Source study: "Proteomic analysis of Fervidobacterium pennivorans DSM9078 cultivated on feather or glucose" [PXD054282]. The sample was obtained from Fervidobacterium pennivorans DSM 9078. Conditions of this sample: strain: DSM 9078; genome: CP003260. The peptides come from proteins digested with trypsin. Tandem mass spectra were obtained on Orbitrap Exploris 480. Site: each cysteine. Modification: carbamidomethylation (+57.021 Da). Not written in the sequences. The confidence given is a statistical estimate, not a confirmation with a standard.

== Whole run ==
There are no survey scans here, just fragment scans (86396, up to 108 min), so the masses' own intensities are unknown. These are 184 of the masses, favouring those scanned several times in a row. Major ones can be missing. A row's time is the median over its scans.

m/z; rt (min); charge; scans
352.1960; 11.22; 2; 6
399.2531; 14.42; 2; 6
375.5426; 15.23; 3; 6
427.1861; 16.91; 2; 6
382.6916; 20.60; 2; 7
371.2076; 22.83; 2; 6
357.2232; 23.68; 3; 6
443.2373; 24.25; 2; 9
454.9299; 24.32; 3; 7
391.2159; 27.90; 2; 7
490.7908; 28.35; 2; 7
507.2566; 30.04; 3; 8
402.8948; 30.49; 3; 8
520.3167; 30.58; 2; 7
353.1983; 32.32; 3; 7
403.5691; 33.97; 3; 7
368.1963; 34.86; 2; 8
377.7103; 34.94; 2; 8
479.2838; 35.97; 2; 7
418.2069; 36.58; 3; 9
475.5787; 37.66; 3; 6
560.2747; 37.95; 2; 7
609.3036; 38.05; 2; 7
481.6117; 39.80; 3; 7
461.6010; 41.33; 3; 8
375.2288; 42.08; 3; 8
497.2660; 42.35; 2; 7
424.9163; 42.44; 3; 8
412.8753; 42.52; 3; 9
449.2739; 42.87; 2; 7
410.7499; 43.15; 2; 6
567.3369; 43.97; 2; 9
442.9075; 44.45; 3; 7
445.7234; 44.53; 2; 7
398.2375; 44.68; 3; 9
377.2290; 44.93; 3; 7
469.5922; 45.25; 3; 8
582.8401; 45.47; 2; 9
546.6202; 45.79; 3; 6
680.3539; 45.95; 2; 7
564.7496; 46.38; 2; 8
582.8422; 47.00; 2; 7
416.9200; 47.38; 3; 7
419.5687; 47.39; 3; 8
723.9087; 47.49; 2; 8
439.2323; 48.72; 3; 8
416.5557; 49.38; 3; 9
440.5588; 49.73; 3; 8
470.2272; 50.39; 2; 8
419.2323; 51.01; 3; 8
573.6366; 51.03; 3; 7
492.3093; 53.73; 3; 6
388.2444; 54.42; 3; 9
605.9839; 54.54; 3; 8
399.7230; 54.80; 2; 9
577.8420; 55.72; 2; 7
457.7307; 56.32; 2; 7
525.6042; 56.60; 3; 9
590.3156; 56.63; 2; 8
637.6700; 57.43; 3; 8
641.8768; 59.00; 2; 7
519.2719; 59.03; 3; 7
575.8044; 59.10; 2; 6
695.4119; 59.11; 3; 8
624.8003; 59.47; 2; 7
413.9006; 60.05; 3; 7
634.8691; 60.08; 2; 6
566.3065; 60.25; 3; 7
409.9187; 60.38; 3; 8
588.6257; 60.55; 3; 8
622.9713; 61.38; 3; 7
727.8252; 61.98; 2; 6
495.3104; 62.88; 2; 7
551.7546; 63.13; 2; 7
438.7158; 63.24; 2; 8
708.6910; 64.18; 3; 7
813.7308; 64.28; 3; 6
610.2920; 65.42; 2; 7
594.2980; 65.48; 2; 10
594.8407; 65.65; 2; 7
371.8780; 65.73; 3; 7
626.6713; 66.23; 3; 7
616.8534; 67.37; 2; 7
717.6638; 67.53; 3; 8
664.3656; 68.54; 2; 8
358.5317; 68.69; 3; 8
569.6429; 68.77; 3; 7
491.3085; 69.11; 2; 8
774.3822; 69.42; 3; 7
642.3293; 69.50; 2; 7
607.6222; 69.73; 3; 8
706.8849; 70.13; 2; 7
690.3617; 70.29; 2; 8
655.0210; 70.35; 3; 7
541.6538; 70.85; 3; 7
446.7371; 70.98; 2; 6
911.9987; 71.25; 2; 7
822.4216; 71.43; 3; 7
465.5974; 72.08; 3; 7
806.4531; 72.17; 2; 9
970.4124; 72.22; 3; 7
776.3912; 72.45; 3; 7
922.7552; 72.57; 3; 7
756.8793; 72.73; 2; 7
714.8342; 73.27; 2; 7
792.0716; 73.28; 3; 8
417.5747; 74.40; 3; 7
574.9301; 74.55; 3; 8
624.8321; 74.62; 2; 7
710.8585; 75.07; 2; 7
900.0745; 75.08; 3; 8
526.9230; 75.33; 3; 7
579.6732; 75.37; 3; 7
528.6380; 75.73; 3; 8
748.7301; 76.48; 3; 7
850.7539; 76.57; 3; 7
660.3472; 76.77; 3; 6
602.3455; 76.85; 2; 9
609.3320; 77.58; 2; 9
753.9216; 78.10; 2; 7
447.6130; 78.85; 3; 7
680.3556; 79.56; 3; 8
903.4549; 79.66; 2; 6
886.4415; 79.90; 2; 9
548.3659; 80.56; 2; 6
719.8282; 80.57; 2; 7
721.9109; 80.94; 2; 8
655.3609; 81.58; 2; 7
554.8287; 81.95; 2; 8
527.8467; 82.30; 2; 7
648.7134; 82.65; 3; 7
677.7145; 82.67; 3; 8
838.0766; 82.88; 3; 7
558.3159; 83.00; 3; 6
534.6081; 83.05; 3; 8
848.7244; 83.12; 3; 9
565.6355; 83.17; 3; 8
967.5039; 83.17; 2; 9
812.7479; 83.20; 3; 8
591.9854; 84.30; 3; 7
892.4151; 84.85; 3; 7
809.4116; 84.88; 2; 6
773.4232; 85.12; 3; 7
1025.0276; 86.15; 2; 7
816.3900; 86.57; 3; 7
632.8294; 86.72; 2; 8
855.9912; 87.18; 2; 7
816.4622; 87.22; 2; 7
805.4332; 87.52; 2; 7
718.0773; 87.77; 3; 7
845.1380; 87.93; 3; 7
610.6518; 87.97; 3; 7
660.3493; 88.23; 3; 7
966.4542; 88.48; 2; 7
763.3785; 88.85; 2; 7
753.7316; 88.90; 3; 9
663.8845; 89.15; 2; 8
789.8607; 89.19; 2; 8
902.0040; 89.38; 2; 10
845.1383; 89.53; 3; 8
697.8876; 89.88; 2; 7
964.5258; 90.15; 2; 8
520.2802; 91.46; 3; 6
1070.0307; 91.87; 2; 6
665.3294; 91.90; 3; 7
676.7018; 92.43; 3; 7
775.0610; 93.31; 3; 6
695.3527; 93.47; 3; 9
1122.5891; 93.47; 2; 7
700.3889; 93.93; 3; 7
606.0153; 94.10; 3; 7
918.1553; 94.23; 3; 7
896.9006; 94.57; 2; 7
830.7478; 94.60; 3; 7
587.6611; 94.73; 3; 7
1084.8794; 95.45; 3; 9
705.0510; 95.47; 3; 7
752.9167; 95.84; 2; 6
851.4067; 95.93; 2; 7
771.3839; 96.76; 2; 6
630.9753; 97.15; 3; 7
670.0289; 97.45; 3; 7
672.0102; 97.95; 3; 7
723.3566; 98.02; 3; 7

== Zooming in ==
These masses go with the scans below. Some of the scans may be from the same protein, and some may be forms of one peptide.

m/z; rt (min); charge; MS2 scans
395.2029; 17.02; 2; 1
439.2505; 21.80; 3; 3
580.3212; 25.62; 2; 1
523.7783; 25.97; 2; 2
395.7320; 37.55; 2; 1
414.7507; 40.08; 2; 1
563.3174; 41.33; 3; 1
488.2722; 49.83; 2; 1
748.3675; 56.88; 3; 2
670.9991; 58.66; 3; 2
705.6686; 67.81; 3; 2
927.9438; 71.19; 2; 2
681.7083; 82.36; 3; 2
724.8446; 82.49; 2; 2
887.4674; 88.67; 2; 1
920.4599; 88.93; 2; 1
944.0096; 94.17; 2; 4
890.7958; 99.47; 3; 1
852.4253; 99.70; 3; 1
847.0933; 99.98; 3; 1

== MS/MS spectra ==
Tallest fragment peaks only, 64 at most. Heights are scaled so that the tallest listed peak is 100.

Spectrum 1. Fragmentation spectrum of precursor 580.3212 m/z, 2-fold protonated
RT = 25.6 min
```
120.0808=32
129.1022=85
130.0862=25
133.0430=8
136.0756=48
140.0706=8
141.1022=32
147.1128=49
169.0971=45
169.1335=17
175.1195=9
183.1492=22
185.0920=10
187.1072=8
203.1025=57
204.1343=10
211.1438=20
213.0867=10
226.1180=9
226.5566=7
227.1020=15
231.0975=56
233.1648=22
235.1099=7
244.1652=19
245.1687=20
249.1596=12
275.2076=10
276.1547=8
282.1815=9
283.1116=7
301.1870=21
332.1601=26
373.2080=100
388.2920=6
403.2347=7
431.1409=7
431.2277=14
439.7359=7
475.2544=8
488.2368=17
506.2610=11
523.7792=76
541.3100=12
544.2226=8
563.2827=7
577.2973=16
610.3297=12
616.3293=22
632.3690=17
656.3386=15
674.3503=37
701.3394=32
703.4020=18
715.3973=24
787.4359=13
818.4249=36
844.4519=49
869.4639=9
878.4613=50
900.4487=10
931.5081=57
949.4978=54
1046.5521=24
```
Proposed peptide: IPAYVKDPEK
Confidence in the match: 0.99
Fragment annotation:
* 129.1022 = y1-H2O
* 130.0862 = y1-NH3
* 136.0756 = immonium Y
* 147.1128 = y1
* 183.1492 = a2
* 211.1438 = b2
* 276.1547 = y2
* 282.1815 = b3
* 332.1601 = int. PAY
* 373.2080 = y3
* 431.2277 = int. PAYV
* 439.7359 = y7++
* 475.2544 = y8++
* 488.2368 = y4
* 506.2610 = int. YVKD
* 523.7792 = y9++
* 616.3293 = y5
* 674.3503 = int. PAYVKD
* 715.3973 = y6
* 787.4359 = b7
* 878.4613 = y7
* 949.4978 = y8
* 1046.5521 = y9

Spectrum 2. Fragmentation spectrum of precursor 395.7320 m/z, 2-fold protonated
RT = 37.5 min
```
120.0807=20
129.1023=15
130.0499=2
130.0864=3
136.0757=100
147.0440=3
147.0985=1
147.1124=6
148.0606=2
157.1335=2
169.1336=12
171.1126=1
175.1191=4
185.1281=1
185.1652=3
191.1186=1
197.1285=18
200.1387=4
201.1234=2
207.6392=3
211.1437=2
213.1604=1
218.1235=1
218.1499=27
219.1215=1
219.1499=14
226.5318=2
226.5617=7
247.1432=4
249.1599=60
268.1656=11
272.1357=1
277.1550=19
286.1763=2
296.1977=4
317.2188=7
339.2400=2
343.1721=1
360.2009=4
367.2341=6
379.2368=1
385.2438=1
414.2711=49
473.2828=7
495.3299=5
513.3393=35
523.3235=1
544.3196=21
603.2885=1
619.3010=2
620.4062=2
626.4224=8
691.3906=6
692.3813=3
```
Proposed peptide: VFALANR
Confidence in the match: 0.80
Fragment annotation:
* 120.0807 = immonium F
* 175.1191 = y1
* 219.1499 = a2
* 247.1432 = b2
* 272.1357 = y2-NH3
* 343.1721 = y3-NH3
* 360.2009 = y3
* 473.2828 = y4
* 544.3196 = y5
* 691.3906 = y6

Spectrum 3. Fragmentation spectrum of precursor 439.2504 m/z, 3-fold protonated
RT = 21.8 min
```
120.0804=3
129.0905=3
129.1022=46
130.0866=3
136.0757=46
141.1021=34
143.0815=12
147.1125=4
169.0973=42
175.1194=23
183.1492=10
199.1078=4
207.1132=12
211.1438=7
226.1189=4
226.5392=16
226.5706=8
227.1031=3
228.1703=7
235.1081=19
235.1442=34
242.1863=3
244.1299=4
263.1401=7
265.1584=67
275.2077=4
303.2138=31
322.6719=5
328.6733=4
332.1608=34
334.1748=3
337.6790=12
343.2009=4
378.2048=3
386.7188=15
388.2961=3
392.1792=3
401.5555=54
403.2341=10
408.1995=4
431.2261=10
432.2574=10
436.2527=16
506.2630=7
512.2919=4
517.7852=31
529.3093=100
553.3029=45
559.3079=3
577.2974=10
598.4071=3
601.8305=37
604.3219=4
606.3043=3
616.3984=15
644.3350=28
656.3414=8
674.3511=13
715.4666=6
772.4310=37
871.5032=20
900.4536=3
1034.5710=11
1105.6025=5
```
Relative to scan 1, this peptide measures about 156.10 Da heavier. Shared peaks include that scan's b2. Moved by the same mass: scan 1's y1 to 303.2138 (y2 here), y2 to 432.2574 (y3 here), y3 to 529.3093 (y4 here), y4 to 644.3350 (y5 here), y5 to 772.4310 (y6 here).
Proposed peptide: IPAYVKDPEKR
Confidence in the match: 0.99
Fragment annotation:
* 136.0757 = immonium Y
* 141.1021 = int. PA-CO
* 169.0973 = int. PA
* 175.1194 = y1
* 183.1492 = a2
* 199.1078 = int. PE-CO
* 207.1132 = int. AY-CO
* 211.1438 = b2
* 227.1031 = int. PE
* 228.1703 = int. VK
* 235.1081 = int. AY
* 235.1442 = int. YV-CO
* 244.1299 = int. KD
* 263.1401 = int. YV
* 265.1584 = y4++
* 303.2138 = y2
* 322.6719 = y5++
* 332.1608 = int. PAY
* 334.1748 = int. AYV
* 378.2048 = y6-NH3++
* 386.7188 = y6++
* 401.5555 = y10+++
* 431.2261 = int. PAYV
* 432.2574 = y3
* 436.2527 = y7++
* 506.2630 = int. YVKD
* 517.7852 = y8++
* 529.3093 = y4
* 553.3029 = y9++
* 601.8305 = y10++
* 644.3350 = y5
* 674.3511 = int. PAYVKD
* 772.4310 = y6
* 871.5032 = y7
* 1034.5710 = y8
* 1105.6025 = y9

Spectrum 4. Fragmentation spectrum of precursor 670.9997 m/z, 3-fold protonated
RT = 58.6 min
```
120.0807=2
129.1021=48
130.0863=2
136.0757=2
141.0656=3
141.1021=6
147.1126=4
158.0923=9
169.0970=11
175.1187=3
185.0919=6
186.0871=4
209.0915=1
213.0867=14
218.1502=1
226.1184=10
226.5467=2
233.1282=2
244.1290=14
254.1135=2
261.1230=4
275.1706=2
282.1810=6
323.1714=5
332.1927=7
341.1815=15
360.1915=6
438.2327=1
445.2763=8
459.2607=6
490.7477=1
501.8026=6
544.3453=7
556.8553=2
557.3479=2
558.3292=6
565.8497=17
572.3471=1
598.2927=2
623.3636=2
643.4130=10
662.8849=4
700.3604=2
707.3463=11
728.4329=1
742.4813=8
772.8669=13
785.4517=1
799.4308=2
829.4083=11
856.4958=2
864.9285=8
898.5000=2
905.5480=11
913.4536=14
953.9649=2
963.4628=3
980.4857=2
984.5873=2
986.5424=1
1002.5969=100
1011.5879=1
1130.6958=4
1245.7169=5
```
Proposed peptide: NAPALMAFTNPSTNSYRR
Confidence in the match: 0.90
Fragment annotation:
* 120.0807 = immonium F
* 136.0757 = immonium Y
* 158.0923 = a2
* 175.1187 = y1
* 186.0871 = b2
* 490.7477 = y8++
* 707.3463 = y12++
* 772.8669 = y13++
* 829.4083 = y14++
* 864.9285 = y15++
* 913.4536 = y16++
* 963.4628 = y8-NH3
* 980.4857 = y8

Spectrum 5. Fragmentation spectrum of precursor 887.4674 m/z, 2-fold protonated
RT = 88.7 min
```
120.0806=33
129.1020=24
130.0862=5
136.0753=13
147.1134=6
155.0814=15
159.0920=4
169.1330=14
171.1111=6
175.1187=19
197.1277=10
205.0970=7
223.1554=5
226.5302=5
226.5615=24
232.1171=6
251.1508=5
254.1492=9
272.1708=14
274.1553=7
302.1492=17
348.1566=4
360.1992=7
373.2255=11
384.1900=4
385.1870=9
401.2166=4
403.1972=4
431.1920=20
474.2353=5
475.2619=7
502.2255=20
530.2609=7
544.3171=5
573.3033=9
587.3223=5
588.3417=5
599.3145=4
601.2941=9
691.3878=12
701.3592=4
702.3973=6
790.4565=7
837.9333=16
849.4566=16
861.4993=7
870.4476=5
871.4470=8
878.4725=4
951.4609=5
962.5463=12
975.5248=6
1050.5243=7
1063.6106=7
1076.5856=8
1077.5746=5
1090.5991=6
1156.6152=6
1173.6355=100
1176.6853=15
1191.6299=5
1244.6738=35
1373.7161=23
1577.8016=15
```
Proposed peptide: VPGFEAPTNAVFALANR
Confidence in the match: 0.99
Fragment annotation:
* 120.0806 = immonium F
* 155.0814 = int. PG
* 169.1330 = a2
* 171.1111 = int. AV
* 175.1187 = y1
* 197.1277 = b2
* 205.0970 = int. GF
* 254.1492 = b3
* 302.1492 = int. PGF
* 348.1566 = int. FEA
* 360.1992 = y3
* 373.2255 = a4
* 384.1900 = int. APTN
* 401.2166 = b4
* 431.1920 = int. PGFE
* 502.2255 = int. PGFEA
* 530.2609 = b5
* 544.3171 = y5
* 573.3033 = a6
* 587.3223 = y11++
* 601.2941 = b6
* 691.3878 = y6
* 790.4565 = y7
* 837.9333 = y16++
* 861.4993 = y8
* 975.5248 = y9
* 1076.5856 = y10
* 1156.6152 = y11-NH3
* 1173.6355 = y11
* 1244.6738 = y12
* 1373.7161 = y13
* 1577.8016 = y15

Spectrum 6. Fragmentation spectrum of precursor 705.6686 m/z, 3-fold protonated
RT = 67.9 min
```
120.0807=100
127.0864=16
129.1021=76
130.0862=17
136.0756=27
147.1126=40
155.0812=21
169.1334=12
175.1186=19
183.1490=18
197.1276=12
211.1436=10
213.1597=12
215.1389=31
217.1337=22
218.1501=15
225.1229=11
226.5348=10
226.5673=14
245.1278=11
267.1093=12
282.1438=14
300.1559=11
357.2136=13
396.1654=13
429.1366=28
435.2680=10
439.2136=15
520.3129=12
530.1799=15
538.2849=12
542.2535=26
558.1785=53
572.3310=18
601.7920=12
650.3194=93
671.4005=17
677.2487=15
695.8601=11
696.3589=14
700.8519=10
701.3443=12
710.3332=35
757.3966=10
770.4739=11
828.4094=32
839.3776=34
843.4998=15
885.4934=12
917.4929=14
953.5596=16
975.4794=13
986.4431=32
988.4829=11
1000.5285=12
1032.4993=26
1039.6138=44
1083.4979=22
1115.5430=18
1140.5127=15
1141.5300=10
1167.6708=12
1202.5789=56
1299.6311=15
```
Proposed peptide: KIDPTSEGFGPFEGDVYEK
Confidence in the match: 0.99
Fragment annotation:
* 120.0807 = immonium F
* 129.1021 = y1-H2O
* 130.0862 = y1-NH3
* 136.0756 = immonium Y
* 147.1126 = y1
* 357.2136 = b3
* 439.2136 = y3
* 538.2849 = y4
* 542.2535 = y9++
* 710.3332 = y6
* 828.4094 = b8
* 839.3776 = y7
* 975.4794 = b9
* 986.4431 = y8
* 1032.4993 = b10
* 1083.4979 = y9
* 1140.5127 = y10
Likely also present: EIGAPVELVQQVK (2+), giving b3 300.1559, b7 696.3589, y9 1039.6138, y11 1167.6708

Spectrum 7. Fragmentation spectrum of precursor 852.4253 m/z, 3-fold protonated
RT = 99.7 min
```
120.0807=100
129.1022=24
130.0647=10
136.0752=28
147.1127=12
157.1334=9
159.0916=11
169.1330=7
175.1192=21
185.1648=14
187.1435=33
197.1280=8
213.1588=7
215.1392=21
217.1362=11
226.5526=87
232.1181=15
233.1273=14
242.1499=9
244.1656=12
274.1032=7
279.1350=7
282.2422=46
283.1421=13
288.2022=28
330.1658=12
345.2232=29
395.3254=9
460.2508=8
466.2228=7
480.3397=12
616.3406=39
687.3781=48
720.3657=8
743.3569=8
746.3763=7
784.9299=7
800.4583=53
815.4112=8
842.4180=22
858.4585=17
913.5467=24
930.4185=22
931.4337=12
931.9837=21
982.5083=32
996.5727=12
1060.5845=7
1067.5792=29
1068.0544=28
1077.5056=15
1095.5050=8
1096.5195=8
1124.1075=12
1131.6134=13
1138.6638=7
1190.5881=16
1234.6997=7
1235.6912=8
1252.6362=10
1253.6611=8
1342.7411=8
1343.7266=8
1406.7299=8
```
Proposed peptide: TIDATCNPYLGFAAM[+15.9949]ILAGVDGIR
Confidence in the match: 0.99
Fragment annotation:
* 120.0807 = immonium F
* 136.0752 = immonium Y
* 175.1192 = y1
* 187.1435 = a2
* 197.1280 = b2-H2O
* 215.1392 = b2
* 242.1499 = int. LAG
* 288.2022 = y2
* 330.1658 = b3
* 345.2232 = y3
* 460.2508 = y4
* 616.3406 = y6
* 687.3781 = y7
* 800.4583 = y8
* 913.5467 = y9
* 1060.5845 = y10
* 1131.6134 = y11
* 1138.6638 = y12-CH4SO
* 1342.7411 = y14-CH4SO
* 1406.7299 = y14

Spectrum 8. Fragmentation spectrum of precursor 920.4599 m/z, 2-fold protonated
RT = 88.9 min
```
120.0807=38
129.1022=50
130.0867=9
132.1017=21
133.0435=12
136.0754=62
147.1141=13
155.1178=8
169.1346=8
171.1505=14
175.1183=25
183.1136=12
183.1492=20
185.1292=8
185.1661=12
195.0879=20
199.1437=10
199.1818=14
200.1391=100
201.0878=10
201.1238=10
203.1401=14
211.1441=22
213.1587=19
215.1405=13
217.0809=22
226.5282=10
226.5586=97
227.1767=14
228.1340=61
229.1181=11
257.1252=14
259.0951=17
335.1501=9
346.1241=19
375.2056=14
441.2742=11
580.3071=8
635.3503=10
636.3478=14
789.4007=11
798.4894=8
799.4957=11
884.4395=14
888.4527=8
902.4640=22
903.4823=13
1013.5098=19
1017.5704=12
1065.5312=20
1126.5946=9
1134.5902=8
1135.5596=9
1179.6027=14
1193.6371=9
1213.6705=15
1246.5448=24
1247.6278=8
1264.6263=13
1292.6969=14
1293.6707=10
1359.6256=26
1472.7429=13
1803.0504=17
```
Proposed peptide: NIFNGDKLYNLSEEAL
Confidence in the match: 0.99
Fragment annotation:
* 120.0807 = immonium F
* 132.1017 = y1
* 136.0754 = immonium Y
* 185.1292 = y2-H2O
* 200.1391 = a2
* 203.1401 = y2
* 228.1340 = b2
* 346.1241 = int. SEE
* 375.2056 = b3
* 789.4007 = b7
* 902.4640 = b8
* 1065.5312 = b9
* 1179.6027 = b10

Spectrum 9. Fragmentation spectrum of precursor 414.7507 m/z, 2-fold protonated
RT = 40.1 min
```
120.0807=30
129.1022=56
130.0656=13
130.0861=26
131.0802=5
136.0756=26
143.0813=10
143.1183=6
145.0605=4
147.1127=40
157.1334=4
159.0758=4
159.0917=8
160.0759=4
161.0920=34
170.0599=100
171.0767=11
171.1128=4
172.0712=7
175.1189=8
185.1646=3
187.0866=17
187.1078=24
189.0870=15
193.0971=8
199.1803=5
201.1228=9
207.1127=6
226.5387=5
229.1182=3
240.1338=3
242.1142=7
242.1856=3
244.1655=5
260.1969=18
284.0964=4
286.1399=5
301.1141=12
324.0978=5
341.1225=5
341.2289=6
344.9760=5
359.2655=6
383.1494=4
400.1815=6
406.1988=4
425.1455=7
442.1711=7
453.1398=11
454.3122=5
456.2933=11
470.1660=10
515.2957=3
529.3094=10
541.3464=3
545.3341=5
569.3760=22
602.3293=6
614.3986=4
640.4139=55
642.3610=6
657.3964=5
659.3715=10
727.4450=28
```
Proposed peptide: TSAIRIPA
Confidence in the match: 0.99
Fragment annotation:
* 161.0920 = a2
* 171.0767 = b2-H2O
* 187.1078 = y2
* 189.0870 = b2
* 242.1142 = b3-H2O
* 341.2289 = int. AIR
* 454.3122 = int. AIRI
* 456.2933 = y4
* 529.3094 = b5
* 569.3760 = y5
* 640.4139 = y6
* 727.4450 = y7

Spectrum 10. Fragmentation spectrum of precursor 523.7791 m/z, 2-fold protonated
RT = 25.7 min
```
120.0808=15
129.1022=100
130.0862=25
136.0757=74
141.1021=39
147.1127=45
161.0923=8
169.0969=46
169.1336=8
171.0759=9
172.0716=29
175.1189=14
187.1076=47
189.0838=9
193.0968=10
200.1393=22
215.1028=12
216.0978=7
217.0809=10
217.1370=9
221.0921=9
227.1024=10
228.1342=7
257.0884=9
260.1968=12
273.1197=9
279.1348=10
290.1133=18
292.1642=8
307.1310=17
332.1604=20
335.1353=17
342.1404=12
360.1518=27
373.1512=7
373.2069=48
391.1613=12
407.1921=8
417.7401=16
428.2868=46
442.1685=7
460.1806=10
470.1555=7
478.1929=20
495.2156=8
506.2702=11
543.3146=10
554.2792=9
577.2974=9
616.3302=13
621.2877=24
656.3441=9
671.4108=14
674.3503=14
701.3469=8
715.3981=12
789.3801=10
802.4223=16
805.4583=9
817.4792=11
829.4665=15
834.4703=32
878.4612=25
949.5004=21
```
Relative to scan 1, the neutral mass is about 113.08 Da lighter. The peaks in common include that scan's y1, y3, y5, y6, y7 and y8. Moved by the same mass: that scan's b3 to 169.0969 (b2 here), b7 to 674.3503 (b6 here).
Proposed peptide: PAYVKDPEK
Confidence in the match: 0.99
Fragment annotation:
* 129.1022 = y1-H2O
* 130.0862 = y1-NH3
* 136.0757 = immonium Y
* 141.1021 = a2
* 147.1127 = y1
* 169.0969 = b2
* 332.1604 = b3
* 373.2069 = y3
* 616.3302 = y5
* 656.3441 = b6-H2O
* 674.3503 = b6
* 715.3981 = y6
* 878.4612 = y7
* 949.5004 = y8

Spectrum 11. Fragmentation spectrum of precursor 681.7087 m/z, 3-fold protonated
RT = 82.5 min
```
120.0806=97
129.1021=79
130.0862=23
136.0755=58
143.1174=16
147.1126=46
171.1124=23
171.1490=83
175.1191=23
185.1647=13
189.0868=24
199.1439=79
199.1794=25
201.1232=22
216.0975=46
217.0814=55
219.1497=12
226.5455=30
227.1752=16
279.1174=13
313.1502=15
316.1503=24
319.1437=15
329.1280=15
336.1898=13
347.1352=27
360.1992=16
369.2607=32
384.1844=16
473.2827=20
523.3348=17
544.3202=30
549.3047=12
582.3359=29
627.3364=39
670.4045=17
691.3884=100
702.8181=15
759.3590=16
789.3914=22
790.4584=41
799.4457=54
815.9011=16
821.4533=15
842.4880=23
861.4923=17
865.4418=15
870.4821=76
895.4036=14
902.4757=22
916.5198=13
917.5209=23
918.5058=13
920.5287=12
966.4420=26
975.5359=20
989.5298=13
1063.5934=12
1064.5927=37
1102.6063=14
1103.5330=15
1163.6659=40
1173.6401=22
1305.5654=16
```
Relative to scan 5, the neutral mass is about 269.18 Da heavier. Recurring here: that scan's y1, y3, y5, y6, y7, y8, y9 and y11. Moved by the same mass: scan 5's b3 to 523.3348 (b5 here), b4 to 670.4045 (b6 here), b5 to 799.4457 (b7 here), b6 to 870.4821 (b8 here).
Proposed peptide: RLVPGFEAPTNAVFALANR
Confidence in the match: 0.99
Fragment annotation:
* 120.0806 = immonium F
* 175.1191 = y1
* 313.1502 = int. PTN
* 360.1992 = y3
* 369.2607 = b3
* 384.1844 = int. APTN
* 473.2827 = y4
* 523.3348 = b5
* 544.3202 = y5
* 627.3364 = b12++
* 670.4045 = b6
* 691.3884 = y6
* 790.4584 = y7
* 799.4457 = b7
* 842.4880 = a8
* 861.4923 = y8
* 870.4821 = b8
* 975.5359 = y9
* 1173.6401 = y11

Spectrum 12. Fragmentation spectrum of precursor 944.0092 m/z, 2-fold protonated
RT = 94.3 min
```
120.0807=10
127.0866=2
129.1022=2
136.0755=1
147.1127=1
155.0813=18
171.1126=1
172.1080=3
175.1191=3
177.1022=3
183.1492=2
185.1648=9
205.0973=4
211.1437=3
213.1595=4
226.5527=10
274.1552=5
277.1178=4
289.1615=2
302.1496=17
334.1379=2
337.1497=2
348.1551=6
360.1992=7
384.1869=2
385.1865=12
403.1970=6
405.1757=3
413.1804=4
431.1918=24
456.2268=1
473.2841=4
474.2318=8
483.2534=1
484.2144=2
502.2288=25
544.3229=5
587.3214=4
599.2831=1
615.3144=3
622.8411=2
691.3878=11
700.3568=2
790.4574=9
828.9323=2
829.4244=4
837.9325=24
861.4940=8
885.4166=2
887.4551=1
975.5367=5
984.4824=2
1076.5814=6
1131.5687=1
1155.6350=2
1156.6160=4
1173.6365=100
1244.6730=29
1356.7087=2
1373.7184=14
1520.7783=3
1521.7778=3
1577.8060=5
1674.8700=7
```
Relative to scan 5, this peptide measures about 113.08 Da heavier. Shared peaks include scan 5's y9, y10, y11, y11++, y12, y13, y15 and y16++.
Proposed peptide: LVPGFEAPTNAVFALANR
Confidence in the match: 0.99
Fragment annotation:
* 120.0807 = immonium F
* 127.0866 = int. PG-CO
* 155.0813 = int. PG
* 171.1126 = int. AV
* 175.1191 = y1
* 177.1022 = int. GF-CO
* 185.1648 = a2
* 205.0973 = int. GF
* 213.1595 = b2
* 277.1178 = int. FE
* 289.1615 = y2
* 302.1496 = int. PGF
* 334.1379 = int. GFE
* 348.1551 = int. FEA
* 360.1992 = y3
* 384.1869 = int. APTN
* 405.1757 = int. GFEA
* 431.1918 = int. PGFE
* 473.2841 = y4
* 483.2534 = int. PTNAV
* 502.2288 = int. PGFEA
* 544.3229 = y5
* 587.3214 = y11++
* 599.2831 = int. PGFEAP
* 622.8411 = y12++
* 691.3878 = y6
* 790.4574 = y7
* 828.9323 = y16-H2O++
* 829.4244 = y16-NH3++
* 837.9325 = y16++
* 861.4940 = y8
* 975.5367 = y9
* 1076.5814 = y10
* 1155.6350 = y11-H2O
* 1156.6160 = y11-NH3
* 1173.6365 = y11
* 1244.6730 = y12
* 1373.7184 = y13
* 1520.7783 = y14
* 1521.7778 = y14 13C
* 1577.8060 = y15
* 1674.8700 = y16

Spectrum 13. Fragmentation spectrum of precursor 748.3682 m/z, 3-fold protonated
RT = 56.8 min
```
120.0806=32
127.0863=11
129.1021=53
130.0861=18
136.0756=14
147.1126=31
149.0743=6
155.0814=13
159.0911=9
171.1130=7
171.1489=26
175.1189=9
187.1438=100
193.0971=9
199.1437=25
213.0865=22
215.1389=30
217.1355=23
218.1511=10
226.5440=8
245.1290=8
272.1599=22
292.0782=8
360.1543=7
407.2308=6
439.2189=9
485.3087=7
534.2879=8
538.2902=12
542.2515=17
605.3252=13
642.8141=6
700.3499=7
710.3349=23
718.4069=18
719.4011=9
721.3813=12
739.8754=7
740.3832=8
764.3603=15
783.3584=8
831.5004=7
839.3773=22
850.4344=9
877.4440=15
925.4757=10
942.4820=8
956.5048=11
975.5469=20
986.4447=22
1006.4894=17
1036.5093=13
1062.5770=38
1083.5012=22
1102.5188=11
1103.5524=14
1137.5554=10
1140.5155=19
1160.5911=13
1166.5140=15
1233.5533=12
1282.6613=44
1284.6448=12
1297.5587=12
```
Compared with scan 6, this peptide measures about 128.10 Da heavier. The peaks in common include scan 6's y3, y4, y6, y7, y8, y9, y9++ and y10. Moved by the same mass: scan 6's b3 to 485.3087 (b4 here), b8 to 956.5048 (b9 here), b10 to 1160.5911 (b11 here).
Proposed peptide: KKIDPTSEGFGPFEGDVYEK
Confidence in the match: 0.99
Fragment annotation:
* 120.0806 = immonium F
* 129.1021 = b2++
* 130.0861 = y1-NH3
* 136.0756 = immonium Y
* 147.1126 = y1
* 439.2189 = y3
* 485.3087 = b4
* 538.2902 = y4
* 542.2515 = y9++
* 710.3349 = y6
* 839.3773 = y7
* 956.5048 = b9
* 986.4447 = y8
* 1083.5012 = y9
* 1140.5155 = y10
* 1160.5911 = b11
Likely also present: TIGYSGSILATQSAK (2+), giving b2 215.1389, y2 218.1511, b3 272.1599, y5 534.2879, y6 605.3252, y7 718.4069, y10 975.5469, y11 1062.5770, y13 1282.6613

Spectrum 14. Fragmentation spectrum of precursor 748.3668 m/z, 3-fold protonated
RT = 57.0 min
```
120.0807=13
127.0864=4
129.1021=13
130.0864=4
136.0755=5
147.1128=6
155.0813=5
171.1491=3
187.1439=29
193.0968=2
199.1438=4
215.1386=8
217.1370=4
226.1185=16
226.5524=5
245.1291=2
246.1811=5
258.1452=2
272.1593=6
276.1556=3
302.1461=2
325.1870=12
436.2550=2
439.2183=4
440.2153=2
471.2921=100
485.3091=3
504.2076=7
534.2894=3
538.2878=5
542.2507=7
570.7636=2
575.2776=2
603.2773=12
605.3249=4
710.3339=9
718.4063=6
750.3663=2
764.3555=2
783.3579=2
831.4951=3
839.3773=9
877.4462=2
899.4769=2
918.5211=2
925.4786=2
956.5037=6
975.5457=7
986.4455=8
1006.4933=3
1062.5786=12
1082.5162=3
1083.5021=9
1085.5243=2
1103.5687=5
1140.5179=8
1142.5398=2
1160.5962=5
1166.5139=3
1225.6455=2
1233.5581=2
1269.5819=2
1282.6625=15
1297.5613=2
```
The same precursor as scan 13 and at about the same time. The peaks in common include scan 13's y3, y4, y6, y7, y8, y9, y9++ and y10.
Proposed peptide: KKIDPTSEGFGPFEGDVYEK
Confidence in the match: 0.99
Fragment annotation:
* 120.0807 = immonium F
* 129.1021 = b2++
* 130.0864 = y1-NH3
* 136.0755 = immonium Y
* 147.1128 = y1
* 258.1452 = y2-H2O
* 276.1556 = y2
* 439.2183 = y3
* 485.3091 = b4
* 538.2878 = y4
* 542.2507 = y9++
* 570.7636 = y10++
* 710.3339 = y6
* 839.3773 = y7
* 899.4769 = b8
* 956.5037 = b9
* 986.4455 = y8
* 1083.5021 = y9
* 1103.5687 = b10
* 1140.5179 = y10
* 1160.5962 = b11
* 1269.5819 = y11-H2O
Likely also present: TIGYSGSILATQSAK (2+), giving b2 215.1386, b3 272.1593, y5 534.2894, y6 605.3249, y7 718.4063, y8 831.4951, y9 918.5211, y10 975.5457, y11 1062.5786, y12 1225.6455, y13 1282.6625

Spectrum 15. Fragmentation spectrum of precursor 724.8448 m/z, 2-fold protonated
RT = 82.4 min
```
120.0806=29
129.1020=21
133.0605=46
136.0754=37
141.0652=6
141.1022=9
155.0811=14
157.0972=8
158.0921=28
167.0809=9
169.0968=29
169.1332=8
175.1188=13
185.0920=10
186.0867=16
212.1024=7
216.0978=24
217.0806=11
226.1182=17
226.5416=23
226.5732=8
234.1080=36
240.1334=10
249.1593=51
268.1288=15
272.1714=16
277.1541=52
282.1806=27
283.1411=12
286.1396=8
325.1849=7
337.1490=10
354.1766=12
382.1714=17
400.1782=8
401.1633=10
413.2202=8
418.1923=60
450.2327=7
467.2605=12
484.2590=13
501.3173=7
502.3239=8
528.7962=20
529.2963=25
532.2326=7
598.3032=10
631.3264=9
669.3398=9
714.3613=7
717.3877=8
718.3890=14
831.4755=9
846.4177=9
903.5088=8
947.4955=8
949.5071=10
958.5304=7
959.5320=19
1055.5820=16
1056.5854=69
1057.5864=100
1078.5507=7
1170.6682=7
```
Proposed peptide: NAPALMAFTNPSTN
Confidence in the match: 0.99
Fragment annotation:
* 120.0806 = immonium F
* 133.0605 = y1
* 158.0921 = a2
* 186.0867 = b2
* 216.0978 = y2-H2O
* 217.0806 = y2-NH3
* 234.1080 = y2
* 240.1334 = int. APA
* 268.1288 = int. PST-H2O
* 282.1806 = int. PAL
* 283.1411 = b3
* 286.1396 = int. PST
* 337.1490 = b4-NH3
* 354.1766 = b4
* 400.1782 = y4-H2O
* 401.1633 = y4-NH3
* 413.2202 = int. PALM
* 418.1923 = y4
* 450.2327 = b5-NH3
* 467.2605 = b5
* 484.2590 = int. PALMA
* 532.2326 = y5
* 598.3032 = b6
* 631.3264 = int. PALMAF
* 669.3398 = b7

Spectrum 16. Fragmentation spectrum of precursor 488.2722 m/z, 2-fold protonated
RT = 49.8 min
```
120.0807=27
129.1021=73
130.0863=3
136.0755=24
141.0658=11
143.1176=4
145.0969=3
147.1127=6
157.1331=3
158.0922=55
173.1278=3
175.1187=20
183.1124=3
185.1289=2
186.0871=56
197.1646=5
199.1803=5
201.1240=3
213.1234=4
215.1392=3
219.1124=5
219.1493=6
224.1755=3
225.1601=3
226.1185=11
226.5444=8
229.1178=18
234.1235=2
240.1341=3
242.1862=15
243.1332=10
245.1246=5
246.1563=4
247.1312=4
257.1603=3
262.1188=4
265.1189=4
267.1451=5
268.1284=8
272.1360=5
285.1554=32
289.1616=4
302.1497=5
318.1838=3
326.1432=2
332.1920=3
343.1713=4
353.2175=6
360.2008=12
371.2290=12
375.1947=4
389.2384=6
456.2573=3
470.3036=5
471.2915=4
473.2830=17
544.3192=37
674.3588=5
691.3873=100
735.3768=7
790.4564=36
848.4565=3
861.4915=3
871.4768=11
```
Against scan 5, the neutral mass is about 798.39 Da lighter. Shared peaks include scan 5's y1, y3, y5, y6, y7 and y8.
Proposed peptide: NAVFALANR
Confidence in the match: 0.99
Fragment annotation:
* 120.0807 = immonium F
* 157.1331 = int. AL-CO
* 158.0922 = a2
* 175.1187 = y1
* 185.1289 = int. AL
* 186.0871 = b2
* 219.1124 = int. FA
* 257.1603 = a3
* 267.1451 = b3-H2O
* 268.1284 = b3-NH3
* 272.1360 = y2-NH3
* 285.1554 = b3
* 289.1616 = y2
* 343.1713 = y3-NH3
* 360.2008 = y3
* 456.2573 = y4-NH3
* 473.2830 = y4
* 544.3192 = y5
* 674.3588 = y6-NH3
* 691.3873 = y6
* 790.4564 = y7
* 861.4915 = y8

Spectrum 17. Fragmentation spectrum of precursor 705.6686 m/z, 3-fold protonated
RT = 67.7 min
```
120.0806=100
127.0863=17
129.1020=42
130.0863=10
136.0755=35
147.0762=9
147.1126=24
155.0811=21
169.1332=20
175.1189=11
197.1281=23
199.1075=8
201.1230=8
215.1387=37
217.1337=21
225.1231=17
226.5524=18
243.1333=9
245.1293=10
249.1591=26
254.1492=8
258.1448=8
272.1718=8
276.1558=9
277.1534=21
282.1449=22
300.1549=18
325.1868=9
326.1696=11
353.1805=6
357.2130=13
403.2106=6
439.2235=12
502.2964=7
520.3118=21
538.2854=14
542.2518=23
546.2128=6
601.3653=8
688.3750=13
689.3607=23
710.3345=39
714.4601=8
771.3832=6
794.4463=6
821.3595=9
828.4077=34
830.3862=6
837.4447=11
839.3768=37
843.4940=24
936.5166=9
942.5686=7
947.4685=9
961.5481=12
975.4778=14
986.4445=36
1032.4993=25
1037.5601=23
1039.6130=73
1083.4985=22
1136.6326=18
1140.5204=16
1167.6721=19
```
Same precursor as scan 6 and at about the same time. Shared peaks include that scan's y1, y4, y6, y7, y8, y9, y9++ and y10.
Proposed peptide: KIDPTSEGFGPFEGDVYEK
Confidence in the match: 0.99
Fragment annotation:
* 120.0806 = immonium F
* 127.0863 = int. GP-CO
* 129.1020 = y1-H2O
* 130.0863 = y1-NH3
* 136.0755 = immonium Y
* 147.1126 = y1
* 155.0811 = int. GP
* 199.1075 = int. PT
* 217.1337 = int. PF-CO
* 245.1293 = int. PF
* 258.1448 = y2-H2O
* 276.1558 = y2
* 326.1696 = int. IDP
* 357.2130 = b3
* 538.2854 = y4
* 542.2518 = y9++
* 710.3345 = y6
* 771.3832 = b7
* 821.3595 = y7-H2O
* 828.4077 = b8
* 830.3862 = b16-NH3++
* 839.3768 = y7
* 975.4778 = b9
* 986.4445 = y8
* 1032.4993 = b10
* 1083.4985 = y9
* 1140.5204 = y10
Likely also present: EIGAPVELVQQVK (2+), giving b2 243.1333, b3 300.1549, y4 502.2964, y5 601.3653, y7 843.4940, y9 1039.6130, y11 1167.6721

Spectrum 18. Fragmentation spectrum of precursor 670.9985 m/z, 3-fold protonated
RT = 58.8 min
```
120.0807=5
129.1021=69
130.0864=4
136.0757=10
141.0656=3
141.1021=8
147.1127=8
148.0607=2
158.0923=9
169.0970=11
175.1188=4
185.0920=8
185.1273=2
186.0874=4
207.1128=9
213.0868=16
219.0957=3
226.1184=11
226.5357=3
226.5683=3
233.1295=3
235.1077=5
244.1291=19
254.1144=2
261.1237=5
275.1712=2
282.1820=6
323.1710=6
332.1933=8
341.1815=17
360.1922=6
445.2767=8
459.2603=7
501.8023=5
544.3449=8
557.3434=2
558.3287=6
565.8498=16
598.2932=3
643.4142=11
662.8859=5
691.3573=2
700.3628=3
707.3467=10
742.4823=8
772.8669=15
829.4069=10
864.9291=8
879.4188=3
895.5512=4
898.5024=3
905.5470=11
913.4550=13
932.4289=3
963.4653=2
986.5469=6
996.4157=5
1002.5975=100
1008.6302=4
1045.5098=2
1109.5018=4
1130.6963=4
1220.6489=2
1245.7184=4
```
Same precursor as scan 4 and at about the same time. Recurring here: that scan's b2, y1, y12++, y13++, y14++, y15++ and y16++.
Proposed peptide: NAPALMAFTNPSTNSYRR
Confidence in the match: 0.90
Fragment annotation:
* 120.0807 = immonium F
* 136.0757 = immonium Y
* 158.0923 = a2
* 175.1188 = y1
* 186.0874 = b2
* 707.3467 = y12++
* 772.8669 = y13++
* 829.4069 = y14++
* 864.9291 = y15++
* 913.4550 = y16++
* 963.4653 = y8-NH3

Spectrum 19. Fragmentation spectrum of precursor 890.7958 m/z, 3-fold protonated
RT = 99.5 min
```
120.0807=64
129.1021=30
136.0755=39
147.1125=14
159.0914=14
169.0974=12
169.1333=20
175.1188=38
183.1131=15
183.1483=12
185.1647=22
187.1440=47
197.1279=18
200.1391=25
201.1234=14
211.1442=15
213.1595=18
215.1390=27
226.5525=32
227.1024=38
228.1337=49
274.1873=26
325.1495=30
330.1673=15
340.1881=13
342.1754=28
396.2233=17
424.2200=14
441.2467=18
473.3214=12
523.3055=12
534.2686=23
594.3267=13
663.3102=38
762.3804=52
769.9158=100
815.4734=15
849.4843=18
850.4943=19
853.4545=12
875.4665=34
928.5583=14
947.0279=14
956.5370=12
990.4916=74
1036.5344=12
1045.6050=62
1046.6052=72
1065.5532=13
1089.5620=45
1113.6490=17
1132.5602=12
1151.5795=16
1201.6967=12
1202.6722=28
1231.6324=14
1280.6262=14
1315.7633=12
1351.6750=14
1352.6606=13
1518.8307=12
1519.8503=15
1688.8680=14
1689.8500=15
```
Proposed peptide: TIDATCNPYLGFAAMILAGVDGIRK with an M+3 precursor
Confidence in the match: 0.85
Fragment annotation:
* 120.0807 = immonium F
* 129.1021 = y1-H2O
* 136.0755 = immonium Y
* 147.1125 = y1
* 187.1440 = a2
* 197.1279 = b2-H2O
* 200.1391 = y3-NH3++
* 215.1390 = b2
* 330.1673 = b3
* 473.3214 = y4
* 815.4734 = y8
* 928.5583 = y9
* 1518.8307 = y15

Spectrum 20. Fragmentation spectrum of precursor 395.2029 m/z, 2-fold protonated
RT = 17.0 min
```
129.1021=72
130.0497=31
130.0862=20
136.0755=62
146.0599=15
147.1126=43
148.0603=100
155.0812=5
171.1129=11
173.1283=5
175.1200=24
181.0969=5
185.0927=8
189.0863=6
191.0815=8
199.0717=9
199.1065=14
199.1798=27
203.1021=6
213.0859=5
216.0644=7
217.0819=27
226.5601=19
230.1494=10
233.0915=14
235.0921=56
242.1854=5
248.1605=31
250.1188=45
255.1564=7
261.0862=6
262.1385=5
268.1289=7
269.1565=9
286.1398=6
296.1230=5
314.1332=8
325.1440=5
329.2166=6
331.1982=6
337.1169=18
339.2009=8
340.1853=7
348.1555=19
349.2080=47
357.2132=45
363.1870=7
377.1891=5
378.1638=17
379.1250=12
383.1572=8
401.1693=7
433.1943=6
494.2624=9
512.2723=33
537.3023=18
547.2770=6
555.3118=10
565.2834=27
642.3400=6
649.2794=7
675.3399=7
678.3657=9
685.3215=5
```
Proposed peptide: KIDPTSE
Confidence in the match: 0.85
Fragment annotation:
* 130.0497 = y1-H2O
* 148.0603 = y1
* 217.0819 = y2-H2O
* 235.0921 = y2
* 242.1854 = b2
* 268.1289 = int. PTS-H2O
* 269.1565 = b5-H2O++
* 286.1398 = int. PTS
* 296.1230 = int. DPT-H2O
* 314.1332 = int. DPT
* 329.2166 = a3
* 339.2009 = b3-H2O
* 340.1853 = b3-NH3
* 357.2132 = b3
* 401.1693 = int. DPTS
* 433.1943 = y4
* 537.3023 = b5-H2O
* 555.3118 = b5
* 642.3400 = b6

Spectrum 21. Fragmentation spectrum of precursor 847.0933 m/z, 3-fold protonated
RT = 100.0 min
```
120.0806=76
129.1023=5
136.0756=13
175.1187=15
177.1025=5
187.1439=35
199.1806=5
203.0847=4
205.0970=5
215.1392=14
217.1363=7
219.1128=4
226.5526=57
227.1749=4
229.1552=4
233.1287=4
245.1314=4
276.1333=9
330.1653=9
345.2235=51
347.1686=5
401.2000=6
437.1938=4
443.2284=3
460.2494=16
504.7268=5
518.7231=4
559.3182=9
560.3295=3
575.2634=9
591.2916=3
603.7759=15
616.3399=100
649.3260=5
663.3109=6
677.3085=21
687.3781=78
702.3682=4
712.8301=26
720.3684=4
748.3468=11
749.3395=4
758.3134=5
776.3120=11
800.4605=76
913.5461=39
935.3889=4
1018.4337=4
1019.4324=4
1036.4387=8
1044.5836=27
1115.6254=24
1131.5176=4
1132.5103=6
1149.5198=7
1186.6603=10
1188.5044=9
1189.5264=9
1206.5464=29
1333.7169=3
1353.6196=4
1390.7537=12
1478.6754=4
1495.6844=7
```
Relative to scan 7, this peptide measures about 16.00 Da lighter. Recurring here: that scan's b3, y1, y3, y4, y6, y7, y8 and y9. Shifted by that mass: that scan's y10 to 1044.5836, y11 to 1115.6254, y14 to 1390.7537.
Proposed peptide: TIDATCNPYLGFAAMILAGVDGIR
Confidence in the match: 0.99
Fragment annotation:
* 120.0806 = immonium F
* 136.0756 = immonium Y
* 175.1187 = y1
* 177.1025 = int. GF-CO
* 187.1439 = a2
* 199.1806 = int. IL-CO
* 203.0847 = int. AM
* 205.0970 = int. GF
* 215.1392 = b2
* 217.1363 = int. MI-CO
* 219.1128 = int. FA
* 227.1749 = int. IL
* 245.1314 = int. MI
* 276.1333 = int. GFA
* 330.1653 = b3
* 345.2235 = y3
* 347.1686 = int. GFAA
* 401.2000 = b4
* 443.2284 = y4-NH3
* 460.2494 = y4
* 559.3182 = y5
* 616.3399 = y6
* 687.3781 = y7
* 758.3134 = b7-H2O
* 800.4605 = y8
* 913.5461 = y9
* 1018.4337 = b9-H2O
* 1019.4324 = b9-H2O 13C
* 1036.4387 = b9
* 1044.5836 = y10
* 1115.6254 = y11
* 1131.5176 = b10-H2O
* 1149.5198 = b10
* 1186.6603 = y12
* 1189.5264 = b11-NH3
* 1206.5464 = b11
* 1333.7169 = y13
* 1353.6196 = b12
* 1390.7537 = y14
* 1495.6844 = b14

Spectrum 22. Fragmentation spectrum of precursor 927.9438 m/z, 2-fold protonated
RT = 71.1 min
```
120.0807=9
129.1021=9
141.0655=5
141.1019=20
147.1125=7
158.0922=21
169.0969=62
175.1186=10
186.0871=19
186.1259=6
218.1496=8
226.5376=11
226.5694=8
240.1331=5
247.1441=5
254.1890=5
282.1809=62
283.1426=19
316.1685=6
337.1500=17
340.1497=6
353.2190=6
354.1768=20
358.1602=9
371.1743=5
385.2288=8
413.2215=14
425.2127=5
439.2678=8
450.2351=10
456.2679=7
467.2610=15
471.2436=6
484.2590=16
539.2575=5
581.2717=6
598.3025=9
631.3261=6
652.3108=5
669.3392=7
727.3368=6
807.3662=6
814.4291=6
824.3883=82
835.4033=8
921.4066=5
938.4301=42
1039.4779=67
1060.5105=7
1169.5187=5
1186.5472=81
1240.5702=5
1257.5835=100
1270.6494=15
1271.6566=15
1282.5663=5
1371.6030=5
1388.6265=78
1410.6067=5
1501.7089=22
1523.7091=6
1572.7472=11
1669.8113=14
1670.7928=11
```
Against scan 18, the neutral mass is about 156.10 Da lighter. Recurring here: that scan's b2 and y1. Moved by the same mass, divided by the ion's charge: that scan's y16++ to 835.4033 (y15++ here).
Proposed peptide: NAPALMAFTNPSTNSYR
Confidence in the match: 0.99
Fragment annotation:
* 120.0807 = immonium F
* 141.1019 = int. AP-CO
* 158.0922 = a2
* 169.0969 = int. AP
* 175.1186 = y1
* 186.0871 = b2
* 240.1331 = int. APA
* 282.1809 = int. PAL
* 283.1426 = b3
* 316.1685 = int. ALM
* 337.1500 = b4-NH3
* 353.2190 = int. APAL
* 354.1768 = b4
* 413.2215 = int. PALM
* 425.2127 = y3
* 439.2678 = a5
* 450.2351 = b5-NH3
* 467.2610 = b5
* 484.2590 = int. PALMA
* 539.2575 = y4
* 581.2717 = b6-NH3
* 598.3025 = b6
* 631.3261 = int. PALMAF
* 652.3108 = b7-NH3
* 669.3392 = b7
* 727.3368 = y6
* 807.3662 = y7-NH3
* 824.3883 = y7
* 835.4033 = y15++
* 921.4066 = y8-NH3
* 938.4301 = y8
* 1039.4779 = y9
* 1169.5187 = y10-NH3
* 1186.5472 = y10
* 1257.5835 = y11
* 1371.6030 = y12-NH3
* 1388.6265 = y12
* 1501.7089 = y13
* 1572.7472 = y14
* 1669.8113 = y15

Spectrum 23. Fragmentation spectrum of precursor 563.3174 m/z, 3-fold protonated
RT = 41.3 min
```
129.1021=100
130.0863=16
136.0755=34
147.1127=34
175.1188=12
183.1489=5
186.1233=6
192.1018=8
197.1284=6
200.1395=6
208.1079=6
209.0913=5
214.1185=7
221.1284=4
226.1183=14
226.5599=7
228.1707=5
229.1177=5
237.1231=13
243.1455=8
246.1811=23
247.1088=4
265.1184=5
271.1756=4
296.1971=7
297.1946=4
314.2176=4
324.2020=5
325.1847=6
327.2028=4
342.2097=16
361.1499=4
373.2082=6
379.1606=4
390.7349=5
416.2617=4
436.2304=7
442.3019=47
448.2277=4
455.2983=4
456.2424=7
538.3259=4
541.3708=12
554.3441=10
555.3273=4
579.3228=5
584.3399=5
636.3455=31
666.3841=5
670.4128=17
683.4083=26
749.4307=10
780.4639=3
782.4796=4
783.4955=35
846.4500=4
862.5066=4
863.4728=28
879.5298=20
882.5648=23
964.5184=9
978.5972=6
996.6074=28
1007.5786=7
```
Proposed peptide: TSAIRIPAYVKDPEK
Confidence in the match: 0.60
Fragment annotation:
* 129.1021 = y1-H2O
* 130.0863 = y1-NH3
* 136.0755 = immonium Y
* 147.1127 = y1
* 373.2082 = b4
Likely also present: KNVIEVPVVK (2+), giving b2 243.1455, y2 246.1811, y4 442.3019, b4 455.2983, y5 541.3708, b5 584.3399, y6 670.4128, b6 683.4083, b7 780.4639, y7 783.4955, b8 879.5298, y8 882.5648, b9 978.5972, y9 996.6074

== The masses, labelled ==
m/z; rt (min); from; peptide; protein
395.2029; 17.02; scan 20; KIDPTSE; Glutamine synthetase, type I (H9UEH6)
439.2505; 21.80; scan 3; IPAYVKDPEKR; Glutamine synthetase, type I (H9UEH6)
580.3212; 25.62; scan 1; IPAYVKDPEK; Glutamine synthetase, type I (H9UEH6)
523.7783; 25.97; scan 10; PAYVKDPEK; Glutamine synthetase, type I (H9UEH6)
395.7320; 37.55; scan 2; VFALANR (uncertain); Glutamine synthetase, type I (H9UEH6), if the peptide is right
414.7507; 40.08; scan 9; TSAIRIPA; Glutamine synthetase, type I (H9UEH6)
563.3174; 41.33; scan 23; TSAIRIPAYVKDPEK (uncertain); Glutamine synthetase, type I (H9UEH6), if the peptide is right
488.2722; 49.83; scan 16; NAVFALANR; Glutamine synthetase, type I (H9UEH6)
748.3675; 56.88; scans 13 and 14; KKIDPTSEGFGPFEGDVYEK; Glutamine synthetase, type I (H9UEH6)
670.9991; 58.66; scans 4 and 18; NAPALMAFTNPSTNSYRR; Glutamine synthetase, type I (H9UEH6)
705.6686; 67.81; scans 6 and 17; KIDPTSEGFGPFEGDVYEK; Glutamine synthetase, type I (H9UEH6)
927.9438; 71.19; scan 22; NAPALMAFTNPSTNSYR; Glutamine synthetase, type I (H9UEH6)
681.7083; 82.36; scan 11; RLVPGFEAPTNAVFALANR; Glutamine synthetase, type I (H9UEH6)
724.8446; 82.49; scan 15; NAPALMAFTNPSTN; Glutamine synthetase, type I (H9UEH6)
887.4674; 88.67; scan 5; VPGFEAPTNAVFALANR; Glutamine synthetase, type I (H9UEH6)
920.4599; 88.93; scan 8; NIFNGDKLYNLSEEAL; Glutamine synthetase, type I (H9UEH6)
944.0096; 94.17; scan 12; LVPGFEAPTNAVFALANR; Glutamine synthetase, type I (H9UEH6)
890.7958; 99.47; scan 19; TIDATCNPYLGFAAMILAGVDGIRK with an M+3 precursor; Glutamine synthetase, type I (H9UEH6)
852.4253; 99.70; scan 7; TIDATCNPYLGFAAM[+15.9949]ILAGVDGIR; Glutamine synthetase, type I (H9UEH6)
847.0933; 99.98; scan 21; TIDATCNPYLGFAAMILAGVDGIR; Glutamine synthetase, type I (H9UEH6)

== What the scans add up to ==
- Scans 1, 3, 4, 5, 6, 7, 8, 9, 10, 11, 12, 13, 14, 15, 16, 17, 18, 19, 20, 21 and 22: 17 peptides of Glutamine synthetase, type I (Ferpe_1870, H9UEH6). These scans cover residues 272-287, 296-347 and 353-396 of its 456 residues. Scans 2 and 23 may belong here too.